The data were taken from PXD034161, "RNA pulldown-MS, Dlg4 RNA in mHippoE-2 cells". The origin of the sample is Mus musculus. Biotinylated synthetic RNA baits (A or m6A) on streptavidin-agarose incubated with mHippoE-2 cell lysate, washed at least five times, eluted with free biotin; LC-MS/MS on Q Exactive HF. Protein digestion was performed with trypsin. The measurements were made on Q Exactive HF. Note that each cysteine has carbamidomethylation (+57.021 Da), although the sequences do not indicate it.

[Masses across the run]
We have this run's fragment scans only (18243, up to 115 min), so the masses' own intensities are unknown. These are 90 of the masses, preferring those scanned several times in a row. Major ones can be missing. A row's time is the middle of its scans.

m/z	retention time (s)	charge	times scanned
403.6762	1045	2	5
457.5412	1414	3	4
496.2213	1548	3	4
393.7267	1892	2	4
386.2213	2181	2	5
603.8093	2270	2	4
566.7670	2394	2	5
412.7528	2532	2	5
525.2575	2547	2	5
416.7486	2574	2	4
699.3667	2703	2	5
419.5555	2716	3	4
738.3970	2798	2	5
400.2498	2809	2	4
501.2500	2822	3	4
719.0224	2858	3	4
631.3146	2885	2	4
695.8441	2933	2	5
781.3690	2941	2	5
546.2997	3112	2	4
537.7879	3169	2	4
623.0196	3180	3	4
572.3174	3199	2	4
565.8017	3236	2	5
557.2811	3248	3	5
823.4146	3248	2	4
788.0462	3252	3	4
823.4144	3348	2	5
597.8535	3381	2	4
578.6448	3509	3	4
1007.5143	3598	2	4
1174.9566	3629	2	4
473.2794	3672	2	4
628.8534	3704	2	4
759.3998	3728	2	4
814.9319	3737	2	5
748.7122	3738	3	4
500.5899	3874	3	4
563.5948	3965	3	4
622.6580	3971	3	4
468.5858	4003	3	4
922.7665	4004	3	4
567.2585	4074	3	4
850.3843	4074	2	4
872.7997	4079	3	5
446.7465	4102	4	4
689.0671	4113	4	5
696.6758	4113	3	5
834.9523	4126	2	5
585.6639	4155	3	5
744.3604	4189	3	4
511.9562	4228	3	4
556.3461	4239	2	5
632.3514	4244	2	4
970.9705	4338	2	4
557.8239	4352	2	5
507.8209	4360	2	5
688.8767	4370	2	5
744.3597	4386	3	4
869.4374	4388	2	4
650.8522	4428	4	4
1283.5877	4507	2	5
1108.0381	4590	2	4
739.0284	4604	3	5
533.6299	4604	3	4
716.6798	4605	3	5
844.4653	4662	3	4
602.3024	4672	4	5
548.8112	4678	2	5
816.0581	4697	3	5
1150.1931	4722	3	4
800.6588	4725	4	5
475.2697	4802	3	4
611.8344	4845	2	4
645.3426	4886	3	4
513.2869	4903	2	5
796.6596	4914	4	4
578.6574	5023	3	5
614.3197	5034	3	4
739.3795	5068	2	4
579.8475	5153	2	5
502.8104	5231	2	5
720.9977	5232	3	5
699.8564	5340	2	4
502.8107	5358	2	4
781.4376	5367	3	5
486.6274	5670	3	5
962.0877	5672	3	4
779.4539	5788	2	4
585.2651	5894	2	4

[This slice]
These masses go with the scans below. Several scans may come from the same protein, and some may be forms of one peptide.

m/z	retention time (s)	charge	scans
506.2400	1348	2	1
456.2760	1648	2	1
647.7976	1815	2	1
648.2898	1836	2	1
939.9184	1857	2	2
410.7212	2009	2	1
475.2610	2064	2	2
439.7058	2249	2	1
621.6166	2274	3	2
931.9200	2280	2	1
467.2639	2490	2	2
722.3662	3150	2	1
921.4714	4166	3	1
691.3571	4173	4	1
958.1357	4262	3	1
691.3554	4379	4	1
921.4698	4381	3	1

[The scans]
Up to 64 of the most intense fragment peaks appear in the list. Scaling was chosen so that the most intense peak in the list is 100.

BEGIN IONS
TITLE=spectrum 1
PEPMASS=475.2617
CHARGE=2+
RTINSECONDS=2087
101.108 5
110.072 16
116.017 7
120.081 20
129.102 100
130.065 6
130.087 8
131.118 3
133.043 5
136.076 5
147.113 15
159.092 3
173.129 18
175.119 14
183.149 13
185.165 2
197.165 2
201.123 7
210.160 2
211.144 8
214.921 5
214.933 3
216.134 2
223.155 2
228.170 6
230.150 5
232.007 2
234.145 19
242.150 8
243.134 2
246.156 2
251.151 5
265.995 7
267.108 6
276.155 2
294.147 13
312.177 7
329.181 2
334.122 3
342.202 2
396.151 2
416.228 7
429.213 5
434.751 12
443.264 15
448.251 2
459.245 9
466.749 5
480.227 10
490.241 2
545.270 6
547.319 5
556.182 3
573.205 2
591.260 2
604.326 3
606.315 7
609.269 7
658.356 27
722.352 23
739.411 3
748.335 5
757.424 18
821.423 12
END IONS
Rank 1: KVIEWM[Oxidation]K
P(correct): 0.99
Other candidates: none close
Annotated peaks:
y1-H2O 129.10
y5-CH4SO 658.36
y5 722.35
y6-CH4SO 757.42
precursor-CH4SO++ 443.26
y1 147.11
y2 294.15
y6 821.42
y3 480.23
y1-NH3 130.09
b2-NH3 211.14
y3-CH4SO 416.23
y4 609.27
y4-CH4SO 545.27
b2 228.17
y2-CH4SO 230.15
precursor-NH3++ 466.75
a1 101.11
internal IEW 429.21
W immonium 159.09
b6-CH4SO 739.41
b2-H2O 210.16
y4-H2O 591.26
internal VIE 342.20

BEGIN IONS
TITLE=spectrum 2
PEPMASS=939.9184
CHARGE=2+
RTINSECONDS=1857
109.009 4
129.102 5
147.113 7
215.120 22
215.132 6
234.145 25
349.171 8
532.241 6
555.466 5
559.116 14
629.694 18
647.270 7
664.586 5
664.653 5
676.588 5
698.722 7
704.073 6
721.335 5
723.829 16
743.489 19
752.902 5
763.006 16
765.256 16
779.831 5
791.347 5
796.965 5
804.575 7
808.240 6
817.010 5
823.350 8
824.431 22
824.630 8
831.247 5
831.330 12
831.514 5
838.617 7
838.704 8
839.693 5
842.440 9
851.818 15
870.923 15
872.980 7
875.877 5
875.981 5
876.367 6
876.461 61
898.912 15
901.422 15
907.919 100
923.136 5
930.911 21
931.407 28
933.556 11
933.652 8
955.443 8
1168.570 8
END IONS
Rank 1: LGM[Oxidation]DYDGRPHSGLDDSK
P(correct): 0.90
Other candidates: none close
Annotated peaks:
precursor-CH4SO++ 907.92
precursor-NH3++ 931.41
y2 234.15
precursor-H2O++ 930.91
y13++ 723.83
y3 349.17
y9 955.44
y11 1168.57
b15++ 823.35
y1 147.11
b6-CH4SO 647.27
b5-CH4SO 532.24
y1-H2O 129.10
y7 721.34

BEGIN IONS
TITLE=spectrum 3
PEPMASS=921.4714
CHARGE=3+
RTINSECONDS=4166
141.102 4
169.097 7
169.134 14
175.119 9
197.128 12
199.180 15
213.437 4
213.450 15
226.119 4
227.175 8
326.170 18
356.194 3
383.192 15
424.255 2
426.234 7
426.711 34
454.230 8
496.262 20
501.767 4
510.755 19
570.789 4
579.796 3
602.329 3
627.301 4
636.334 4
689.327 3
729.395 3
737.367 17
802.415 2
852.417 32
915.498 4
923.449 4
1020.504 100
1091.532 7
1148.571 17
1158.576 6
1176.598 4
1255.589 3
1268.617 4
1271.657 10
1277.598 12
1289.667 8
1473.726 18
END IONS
Rank 1: ILGGQLM[Oxidation]SVSSSLPVEGAPAPQMPHSR
P(correct): 0.99
Other candidates: none close
Annotated peaks:
y9 1020.50
y7++ 426.71
y7 852.42
y4 496.26
y9++ 510.76
internal PVE 326.17
y14 1473.73
y11 1148.57
y14++ 737.37
a2 199.18
internal PVEG 383.19
internal PV-CO 169.13
internal PV 197.13
y12 1277.60
b13-H2O 1271.66
y1 175.12
b13 1289.67
b2 227.18
internal PVEGA 454.23
internal AP 169.10
y10 1091.53
b12-H2O 1158.58
y5 627.30
b9 915.50
b12 1176.60
internal PQ 226.12
internal AP-CO 141.10
y25++ 1268.62
y8 923.45
internal LGGQ 356.19
b7 729.40

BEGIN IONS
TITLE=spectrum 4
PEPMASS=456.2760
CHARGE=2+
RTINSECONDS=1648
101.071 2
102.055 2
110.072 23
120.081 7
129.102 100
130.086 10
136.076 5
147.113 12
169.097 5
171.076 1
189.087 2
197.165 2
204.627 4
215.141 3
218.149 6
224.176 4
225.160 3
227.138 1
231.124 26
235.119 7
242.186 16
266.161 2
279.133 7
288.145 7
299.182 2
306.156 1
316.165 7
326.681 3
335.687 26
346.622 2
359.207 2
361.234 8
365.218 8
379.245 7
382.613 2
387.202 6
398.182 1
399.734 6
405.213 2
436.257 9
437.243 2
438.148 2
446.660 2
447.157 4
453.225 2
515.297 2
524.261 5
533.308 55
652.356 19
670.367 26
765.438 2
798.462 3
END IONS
Rank 1: LKHPAFAK
P(correct): 0.99
Other candidates: none close
Annotated peaks:
y1-H2O 129.10
y5 533.31
y6++ 335.69
y6 670.37
H immonium 110.07
b2 242.19
y1 147.11
y1-NH3 130.09
y4 436.26
b3-H2O 361.23
y3 365.22
F immonium 120.08
internal PAF 316.17
internal HP 235.12
b3 379.25
internal PAFA 387.20
y7++ 399.73
y2 218.15
internal PA 169.10
b2-H2O 224.18
y7 798.46
b2-NH3 225.16
internal KH 266.16
internal HPAF 453.23
b7 765.44
internal HPA 306.16

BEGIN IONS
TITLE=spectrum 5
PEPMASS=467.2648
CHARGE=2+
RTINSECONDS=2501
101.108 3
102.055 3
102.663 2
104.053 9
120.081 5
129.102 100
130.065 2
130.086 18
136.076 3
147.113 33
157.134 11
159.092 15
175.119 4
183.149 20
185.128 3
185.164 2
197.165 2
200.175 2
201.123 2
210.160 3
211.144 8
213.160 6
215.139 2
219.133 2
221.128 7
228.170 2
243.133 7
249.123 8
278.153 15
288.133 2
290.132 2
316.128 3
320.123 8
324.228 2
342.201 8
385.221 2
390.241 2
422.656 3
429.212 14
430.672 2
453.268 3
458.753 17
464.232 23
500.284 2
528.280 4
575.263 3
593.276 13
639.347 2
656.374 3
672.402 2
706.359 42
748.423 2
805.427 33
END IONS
Relative to scan 1, this peptide measures about 15.99 Da lighter. Recurring here: scan 1's b2 and y1. Moved by the same mass: scan 1's y2 to 278.15, y3 to 464.23, y4 to 593.28, y5 to 706.36, y6 to 805.43.
Rank 1: KVIEWMK
P(correct): 0.99
Other candidates: none close
Annotated peaks:
y1-H2O 129.10
y5 706.36
y1 147.11
y6 805.43
y3 464.23
y1-NH3 130.09
precursor-NH3++ 458.75
y2 278.15
W immonium 159.09
internal IEW 429.21
y4 593.28
M immonium 104.05
internal VIE 342.20
b2-NH3 211.14
internal IE 243.13
internal VI 213.16
internal VIEW 528.28
internal EW 316.13
E immonium 102.06
a1 101.11
b2-H2O 210.16
b4-NH3 453.27
b5 656.37
y4-H2O 575.26
a2 200.18
internal IE-CO 215.14
b3-NH3 324.23
b5-NH3 639.35
internal VI-CO 185.16
b2 228.17
y4-H2O++ 288.13

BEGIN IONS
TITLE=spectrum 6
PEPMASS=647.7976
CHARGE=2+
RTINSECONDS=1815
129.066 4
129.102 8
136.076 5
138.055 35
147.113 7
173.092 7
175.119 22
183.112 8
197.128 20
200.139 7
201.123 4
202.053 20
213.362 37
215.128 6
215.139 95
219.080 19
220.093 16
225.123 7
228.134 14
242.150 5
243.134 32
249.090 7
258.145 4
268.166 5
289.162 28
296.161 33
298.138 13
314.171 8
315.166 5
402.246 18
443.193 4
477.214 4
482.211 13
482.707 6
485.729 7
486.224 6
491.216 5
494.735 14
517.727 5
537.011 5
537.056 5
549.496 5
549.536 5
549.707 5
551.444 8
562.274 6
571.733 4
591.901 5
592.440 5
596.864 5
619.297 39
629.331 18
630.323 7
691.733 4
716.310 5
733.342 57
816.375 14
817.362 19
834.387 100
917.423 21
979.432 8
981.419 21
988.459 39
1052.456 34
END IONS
Rank 1: EIAM[Oxidation]TNGCINR
P(correct): 0.99
Other candidates: none close
Annotated peaks:
y7 834.39
a2 215.14
y6 733.34
y9-CH4SO 988.46
y5 619.30
y9 1052.46
b3-H2O 296.16
b2 243.13
y2 289.16
y1 175.12
y8 981.42
y8-CH4SO 917.42
internal AM[Oxidation] 219.08
y7-NH3 817.36
y3 402.25
y7-H2O 816.38
internal IN 228.13
y8-H2O++ 482.21
b3 314.17
internal M[Oxidation]T 249.09
b2-H2O 225.12
internal IN-CO 200.14
y4 562.27
y8-NH3++ 482.71
y9-H2O++ 517.73
y8++ 491.22
y6-NH3 716.31
b4-H2O 443.19

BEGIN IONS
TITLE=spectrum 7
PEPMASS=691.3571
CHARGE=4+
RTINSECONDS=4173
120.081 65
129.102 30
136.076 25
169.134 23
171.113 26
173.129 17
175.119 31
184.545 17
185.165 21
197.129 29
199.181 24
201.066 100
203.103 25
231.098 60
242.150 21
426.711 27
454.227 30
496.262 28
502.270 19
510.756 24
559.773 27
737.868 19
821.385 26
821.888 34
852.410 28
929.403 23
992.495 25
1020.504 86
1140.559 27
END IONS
Same neutral mass as scan 3, at another charge and at about the same time. The peaks in common include that scan's y1, y4, y7, y7++, y9 and y9++.
Rank 1: ILGGQLM[Oxidation]SVSSSLPVEGAPAPQMPHSR
P(correct): 0.60
Other candidates: something else, 0.40
Annotated peaks:
y9 1020.50
y1 175.12
internal PVEGA 454.23
y7 852.41
y4 496.26
y7++ 426.71
a2 199.18
y9++ 510.76

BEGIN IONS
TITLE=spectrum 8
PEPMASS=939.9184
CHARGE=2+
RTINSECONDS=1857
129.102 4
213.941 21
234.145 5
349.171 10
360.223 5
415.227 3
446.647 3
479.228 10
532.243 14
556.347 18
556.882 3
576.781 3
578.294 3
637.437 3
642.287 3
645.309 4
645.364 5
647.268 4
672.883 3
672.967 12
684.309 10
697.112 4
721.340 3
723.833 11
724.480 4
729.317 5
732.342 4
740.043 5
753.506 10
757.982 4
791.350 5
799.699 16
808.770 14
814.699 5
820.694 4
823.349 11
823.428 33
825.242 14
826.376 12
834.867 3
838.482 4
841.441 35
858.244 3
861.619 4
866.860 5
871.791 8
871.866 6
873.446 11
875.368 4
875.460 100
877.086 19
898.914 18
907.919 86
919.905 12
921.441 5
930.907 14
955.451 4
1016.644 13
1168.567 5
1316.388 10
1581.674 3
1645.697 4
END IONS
Same precursor as scan 2 and at about the same time. Shared peaks include scan 2's b15++, y2, y3, y7, y9, y11 and y13++.
Rank 1: LGM[Oxidation]DYDGRPHSGLDDSK
P(correct): 0.90
Other candidates: none close
Annotated peaks:
precursor-CH4SO++ 907.92
precursor-H2O++ 930.91
b5-CH4SO 532.24
b15++ 823.35
y13++ 723.83
y3 349.17
y2 234.15
y11 1168.57
b16++ 866.86
b15 1645.70
b6-CH4SO 647.27
y9 955.45
y1-H2O 129.10
y7 721.34

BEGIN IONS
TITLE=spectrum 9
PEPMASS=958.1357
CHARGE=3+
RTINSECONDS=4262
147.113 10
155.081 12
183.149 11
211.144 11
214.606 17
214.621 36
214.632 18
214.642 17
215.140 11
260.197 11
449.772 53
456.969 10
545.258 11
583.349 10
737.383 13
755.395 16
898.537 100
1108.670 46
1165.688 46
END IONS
Rank 1: TLENSPISSCDTSDAEGPLPVNSAAVLK
P(correct): 0.90
Other candidates: none close
Annotated peaks:
y9 898.54
y9++ 449.77
y12 1165.69
y11 1108.67
b7 755.40
b7-H2O 737.38
internal GP 155.08
b5 545.26
internal PI 211.14
b2 215.14
internal PI-CO 183.15
y2 260.20
y12++ 583.35
y1 147.11

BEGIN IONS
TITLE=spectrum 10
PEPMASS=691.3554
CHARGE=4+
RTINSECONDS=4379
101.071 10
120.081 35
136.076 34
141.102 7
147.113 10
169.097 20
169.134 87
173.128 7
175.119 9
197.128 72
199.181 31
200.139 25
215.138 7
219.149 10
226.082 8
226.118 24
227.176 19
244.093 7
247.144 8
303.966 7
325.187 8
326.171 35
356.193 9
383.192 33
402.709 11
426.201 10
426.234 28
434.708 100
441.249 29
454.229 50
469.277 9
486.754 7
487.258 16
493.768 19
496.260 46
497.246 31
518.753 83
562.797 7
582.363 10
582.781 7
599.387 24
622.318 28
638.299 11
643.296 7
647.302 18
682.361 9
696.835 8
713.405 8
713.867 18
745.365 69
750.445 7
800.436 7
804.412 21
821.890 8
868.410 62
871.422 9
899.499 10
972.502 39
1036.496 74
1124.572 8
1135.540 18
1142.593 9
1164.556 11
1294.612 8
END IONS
Same neutral mass as scan 3, in a different charge state, but 4 min later. A modification may sit on another residue here, which would move the fragments between the two sites. Recurring here: scan 3's b2, y1 and y4.
Rank 1: ILGGQLMSVSSSLPVEGAPAPQM[Oxidation]PHSR
P(correct): 0.99
Other candidates: none close
Annotated peaks:
y7++ 434.71
internal PV-CO 169.13
y9++ 518.75
y9 1036.50
internal PV 197.13
y14++ 745.37
y7 868.41
internal PVEGA 454.23
y4 496.26
y9-CH4SO 972.50
internal PVE 326.17
internal PVEG 383.19
y14+++ 497.25
a2 199.18
internal PQ 226.12
y7-CH4SO 804.41
internal AP 169.10
b2 227.18
y12++ 647.30
y7-CH4SO++ 402.71
y11 1164.56
y12-H2O++ 638.30
b6 582.36
Q immonium 101.07
b9 899.50
y7-NH3++ 426.20
internal LGGQ 356.19
b5 469.28
b12-H2O 1142.59
y1 175.12
y13++ 696.84
b7 713.41
y9-CH4SO++ 486.75
b8 800.44
internal AP-CO 141.10
y5 643.30
y11++ 582.78

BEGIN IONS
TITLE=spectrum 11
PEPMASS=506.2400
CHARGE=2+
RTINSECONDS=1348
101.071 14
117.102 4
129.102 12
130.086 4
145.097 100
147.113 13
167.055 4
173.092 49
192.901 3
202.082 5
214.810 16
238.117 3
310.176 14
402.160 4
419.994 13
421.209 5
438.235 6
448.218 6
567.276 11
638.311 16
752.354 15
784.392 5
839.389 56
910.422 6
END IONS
Rank 1: TASNAEQYK
P(correct): 0.99
Other candidates: none close
Annotated peaks:
a2 145.10
y7 839.39
b2 173.09
y5 638.31
y6 752.35
Q immonium 101.07
y2 310.18
y1 147.11
y1-H2O 129.10
y4 567.28
y3 438.24
y8 910.42
y3-NH3 421.21
internal SN 202.08
y1-NH3 130.09
internal SNAE 402.16

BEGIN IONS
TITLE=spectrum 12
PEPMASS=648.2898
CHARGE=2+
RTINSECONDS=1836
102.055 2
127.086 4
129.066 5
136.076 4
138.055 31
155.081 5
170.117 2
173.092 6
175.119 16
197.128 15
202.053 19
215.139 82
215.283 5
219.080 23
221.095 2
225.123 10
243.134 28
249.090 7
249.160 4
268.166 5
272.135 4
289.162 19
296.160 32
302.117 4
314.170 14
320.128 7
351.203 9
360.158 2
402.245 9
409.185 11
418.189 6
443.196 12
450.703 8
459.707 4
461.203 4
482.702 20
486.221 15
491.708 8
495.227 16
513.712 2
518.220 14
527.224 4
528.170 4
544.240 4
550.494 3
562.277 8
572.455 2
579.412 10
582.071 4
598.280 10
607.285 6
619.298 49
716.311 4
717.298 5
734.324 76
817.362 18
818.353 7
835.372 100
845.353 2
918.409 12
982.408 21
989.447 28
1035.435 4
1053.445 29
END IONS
Against scan 6, the neutral mass is about 0.98 Da heavier. Recurring here: that scan's b2, b3, y1, y2, y3, y4 and y5. Shifted by that mass, divided by the ion's charge: scan 6's y6 to 734.32, y7 to 835.37, y8 to 982.41, y8++ to 491.71, y9 to 1053.45.
Rank 1: EIAM[Oxidation]TN[Deamidated]GCINR
P(correct): 0.99
Other candidates: none close
Annotated peaks:
y7 835.37
a2 215.14
y6 734.32
y5 619.30
b3-H2O 296.16
y9 1053.45
b2 243.13
y9-CH4SO 989.45
internal AM[Oxidation] 219.08
y8 982.41
y8-H2O++ 482.70
y2 289.16
y7-H2O 817.36
y9-CH4SO++ 495.23
y1 175.12
y9-H2O++ 518.22
b3 314.17
b4-H2O 443.20
y8-CH4SO 918.41
y7-H2O++ 409.19
b2-H2O 225.12
y3 402.25
y4 562.28
y8++ 491.71
y7-NH3 818.35
internal M[Oxidation]T 249.09
internal AM[Oxidation]T 320.13
y7++ 418.19
y6-NH3 717.30
y9++ 527.22
internal AM[Oxidation]T-H2O 302.12
y8-CH4SO++ 459.71
b4 461.20
y9-H2O 1035.44
y2-NH3 272.14
b5-H2O 544.24
internal M[Oxidation]T-CO 221.10
a1 102.06

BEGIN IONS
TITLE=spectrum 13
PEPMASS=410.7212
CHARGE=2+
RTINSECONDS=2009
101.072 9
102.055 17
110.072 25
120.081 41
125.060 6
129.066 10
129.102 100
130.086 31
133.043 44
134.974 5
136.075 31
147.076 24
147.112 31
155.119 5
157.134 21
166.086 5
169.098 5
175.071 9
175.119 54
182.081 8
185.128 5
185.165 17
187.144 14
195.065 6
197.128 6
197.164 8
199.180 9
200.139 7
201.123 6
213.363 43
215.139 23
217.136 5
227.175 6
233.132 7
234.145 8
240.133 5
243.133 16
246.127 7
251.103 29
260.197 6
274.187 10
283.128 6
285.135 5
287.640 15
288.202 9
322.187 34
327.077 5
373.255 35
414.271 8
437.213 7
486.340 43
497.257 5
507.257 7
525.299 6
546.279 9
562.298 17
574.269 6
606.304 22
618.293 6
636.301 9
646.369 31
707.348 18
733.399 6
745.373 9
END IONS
Rank 1: SSCLVVR
P(correct): 0.99
Other candidates: none close
Annotated peaks:
y1 175.12
C(cam) immonium 133.04
y4 486.34
y3 373.26
y5 646.37
a2 147.08
y2 274.19
b2 175.07
y6 733.40

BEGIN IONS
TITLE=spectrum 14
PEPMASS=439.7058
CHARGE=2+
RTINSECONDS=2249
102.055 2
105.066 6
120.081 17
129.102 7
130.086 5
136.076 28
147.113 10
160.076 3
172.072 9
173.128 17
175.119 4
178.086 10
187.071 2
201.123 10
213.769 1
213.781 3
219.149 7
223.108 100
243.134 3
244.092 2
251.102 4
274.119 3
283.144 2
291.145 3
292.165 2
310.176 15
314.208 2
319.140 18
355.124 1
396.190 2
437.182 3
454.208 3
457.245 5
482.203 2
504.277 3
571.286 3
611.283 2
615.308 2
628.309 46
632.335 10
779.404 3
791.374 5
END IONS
Rank 1: SYGNFYK
P(correct): 0.99
Other candidates: none close
Annotated peaks:
a2 223.11
y5 628.31
Y immonium 136.08
internal GNF 319.14
F immonium 120.08
y2 310.18
y1 147.11
internal GN 172.07
y1-H2O 129.10
y3 457.25
y6 791.37
y1-NH3 130.09
b2 251.10
y4 571.29
internal YGNF 482.20
y5-NH3 611.28
y6++ 396.19
y2-H2O 292.17

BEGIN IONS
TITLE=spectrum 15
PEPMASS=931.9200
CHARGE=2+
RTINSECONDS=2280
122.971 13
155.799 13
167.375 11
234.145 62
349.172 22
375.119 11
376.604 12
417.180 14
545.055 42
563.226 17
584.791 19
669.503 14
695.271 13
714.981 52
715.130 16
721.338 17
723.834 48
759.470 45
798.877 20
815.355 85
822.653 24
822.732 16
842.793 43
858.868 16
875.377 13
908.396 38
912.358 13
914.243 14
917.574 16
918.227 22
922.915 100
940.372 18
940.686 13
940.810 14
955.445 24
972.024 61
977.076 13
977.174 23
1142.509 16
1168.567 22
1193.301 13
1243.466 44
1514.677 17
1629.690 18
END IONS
Compared with scan 2, this peptide measures about 16.00 Da lighter. The peaks in common include scan 2's y2, y3, y7, y9, y11 and y13++. Moved by the same mass, divided by the ion's charge: scan 2's b15++ to 815.36.
Rank 1: LGMDYDGRPHSGLDDSK
P(correct): 0.99
Other candidates: none close
Annotated peaks:
precursor-H2O++ 922.92
b15++ 815.36
y2 234.15
y13++ 723.83
b8 908.40
y9 955.45
y3 349.17
y11 1168.57
y11++ 584.79
b15 1629.69
y7 721.34
b14 1514.68
b10 1142.51
b16++ 858.87
b4 417.18
b6 695.27
y16++ 875.38

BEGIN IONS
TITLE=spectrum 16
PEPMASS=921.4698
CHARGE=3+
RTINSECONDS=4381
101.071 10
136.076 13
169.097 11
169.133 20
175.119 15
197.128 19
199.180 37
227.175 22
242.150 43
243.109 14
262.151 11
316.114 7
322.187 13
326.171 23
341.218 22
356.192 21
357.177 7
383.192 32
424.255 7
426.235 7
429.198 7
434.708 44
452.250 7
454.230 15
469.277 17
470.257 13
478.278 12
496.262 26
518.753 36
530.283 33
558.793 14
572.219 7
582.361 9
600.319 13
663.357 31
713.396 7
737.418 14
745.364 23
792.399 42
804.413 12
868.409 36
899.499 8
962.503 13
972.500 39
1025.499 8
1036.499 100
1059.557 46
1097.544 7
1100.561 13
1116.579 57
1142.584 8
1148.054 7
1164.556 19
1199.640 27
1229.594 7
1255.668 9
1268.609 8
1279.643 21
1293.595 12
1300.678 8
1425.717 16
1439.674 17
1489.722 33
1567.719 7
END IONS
Same precursor as scan 3, but 4 min later. A modification may sit on another residue here, which would move the fragments between the two sites. Shared peaks include scan 3's b2, y1, y4 and y25++.
Rank 1: ILGGQLMSVSSSLPVEGAPAPQM[Oxidation]PHSR
P(correct): 0.99
Other candidates: none close
Annotated peaks:
y9 1036.50
y7++ 434.71
y9-CH4SO 972.50
a2 199.18
y7 868.41
y9++ 518.75
y14 1489.72
internal PVEG 383.19
y4 496.26
internal PVE 326.17
y14++ 745.36
b2 227.18
b4 341.22
internal LGGQ 356.19
internal PV-CO 169.13
y11 1164.56
internal PV 197.13
b5 469.28
y14-CH4SO 1425.72
y1 175.12
internal PVEGA 454.23
internal GGQ 243.11
y11-CH4SO 1100.56
y7-CH4SO 804.41
y12 1293.60
internal AP 169.10
y2 262.15
Q immonium 101.07
b6 582.36
b13-H2O 1255.67
b9 899.50
y20++ 1025.50
b12-H2O 1142.58
y25++ 1268.61
y12-CH4SO 1229.59
b5-NH3 452.25
b7 713.40
internal VEGA 357.18
Probably mixed in: LQVEPAVDTSGVQCYGPGIEGQGVFR/3 at m/z 921.78, with b2 242.15, y2 322.19, b4 470.26, y4 478.28, y6 663.36, b7 737.42, y7 792.40, y9 962.50, y10 1059.56, b11 1097.54, y11 1116.58, y12 1279.64, y13 1439.67

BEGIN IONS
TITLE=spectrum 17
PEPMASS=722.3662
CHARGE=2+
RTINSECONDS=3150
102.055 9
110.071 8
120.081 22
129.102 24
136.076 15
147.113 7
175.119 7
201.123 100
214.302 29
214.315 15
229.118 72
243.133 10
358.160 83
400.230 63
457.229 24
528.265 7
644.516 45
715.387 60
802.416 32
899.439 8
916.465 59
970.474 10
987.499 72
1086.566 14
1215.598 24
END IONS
Rank 1: DIEVANSPAFPQR
P(correct): 0.99
Other candidates: none close
Annotated peaks:
a2 201.12
b3 358.16
y9 987.50
b2 229.12
y3 400.23
y6 715.39
y8 916.47
y7 802.42
b4 457.23
F immonium 120.08
y10 1086.57
internal IE 243.13
y9-NH3 970.47
E immonium 102.06
y8-NH3 899.44
b5 528.27
y1 175.12

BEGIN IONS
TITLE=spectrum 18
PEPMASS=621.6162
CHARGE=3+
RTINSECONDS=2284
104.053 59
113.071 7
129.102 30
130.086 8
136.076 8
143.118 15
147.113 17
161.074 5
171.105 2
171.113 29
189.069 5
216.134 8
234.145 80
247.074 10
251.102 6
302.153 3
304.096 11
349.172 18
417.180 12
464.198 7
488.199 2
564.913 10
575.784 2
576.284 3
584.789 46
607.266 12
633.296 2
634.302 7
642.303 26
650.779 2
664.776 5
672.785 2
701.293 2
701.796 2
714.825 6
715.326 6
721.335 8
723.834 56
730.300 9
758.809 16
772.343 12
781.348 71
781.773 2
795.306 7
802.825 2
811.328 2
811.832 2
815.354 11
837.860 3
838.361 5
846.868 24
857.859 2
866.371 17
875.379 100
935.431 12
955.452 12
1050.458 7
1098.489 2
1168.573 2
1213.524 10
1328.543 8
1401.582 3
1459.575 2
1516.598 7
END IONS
The same neutral mass as scan 15, at another charge and at about the same time. Shared peaks include scan 15's y2, y3, y7, y9, y11, y11++, y13++ and y16++.
Rank 1: LGMDYDGRPHSGLDDSK
P(correct): 0.99
Other candidates: none close
Annotated peaks:
y16++ 875.38
y2 234.15
y14++ 781.35
M immonium 104.05
y13++ 723.83
y11++ 584.79
y1-H2O 129.10
b2 171.11
y12++ 642.30
y15++ 846.87
y3 349.17
y16-H2O++ 866.37
y1 147.11
a2 143.12
y14-H2O++ 772.34
b4 417.18
y9 955.45
internal GMD 304.10
b15++ 815.35
internal MD 247.07
y15+++ 564.91
y1-NH3 130.09
Y immonium 136.08
y2-H2O 216.13
y7 721.34
y4 464.20
y6 634.30
y13-NH3++ 715.33
y13-H2O++ 714.83
internal GM 189.07
internal GM-CO 161.07
y15-NH3++ 838.36
y15-H2O++ 837.86
b3 302.15
y11-H2O++ iso1 576.28
y12-H2O++ 633.30
y11 1168.57
y11-H2O++ 575.78

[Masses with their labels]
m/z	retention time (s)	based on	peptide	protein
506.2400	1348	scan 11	TASNAEQYK	Afap1
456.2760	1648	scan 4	LKHPAFAK	Eri1
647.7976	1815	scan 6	EIAM[Oxidation]TNGCINR	Eri1
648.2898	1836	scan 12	EIAM[Oxidation]TN[Deamidated]GCINR	Eri1
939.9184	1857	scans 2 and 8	LGM[Oxidation]DYDGRPHSGLDDSK	Eri1
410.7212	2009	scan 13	SSCLVVR	Bltp3a
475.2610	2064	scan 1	KVIEWM[Oxidation]K	Eri1
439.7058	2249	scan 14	SYGNFYK	Eri1
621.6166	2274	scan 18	LGMDYDGRPHSGLDDSK	Eri1
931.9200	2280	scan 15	LGMDYDGRPHSGLDDSK	Eri1
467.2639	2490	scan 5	KVIEWMK	Eri1
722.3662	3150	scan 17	DIEVANSPAFPQR	Helz
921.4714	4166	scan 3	ILGGQLM[Oxidation]SVSSSLPVEGAPAPQMPHSR	Eri1
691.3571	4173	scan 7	ILGGQLM[Oxidation]SVSSSLPVEGAPAPQMPHSR (uncertain)	Eri1, if the peptide is right
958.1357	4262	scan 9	TLENSPISSCDTSDAEGPLPVNSAAVLK	Afap1
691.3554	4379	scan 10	ILGGQLMSVSSSLPVEGAPAPQM[Oxidation]PHSR	Eri1
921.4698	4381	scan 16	ILGGQLMSVSSSLPVEGAPAPQM[Oxidation]PHSR	Eri1

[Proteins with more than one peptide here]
- Scans 1, 2, 3, 4, 5, 6, 8, 10, 12, 14, 15, 16 and 18: 6 peptides of 3'-5' exoribonuclease 1 (Eri1, Q7TMF2). These scans cover residues 64-74, 205-211, 244-251, 259-265, 280-296 and 318-344 of its 345 residues. Scan 7 may belong here too.
- Scans 9 and 11: 2 peptides of Actin filament-associated protein 1 (Afap1, Q80YS6). These scans cover residues 547-555 and 676-703 of its 731 residues.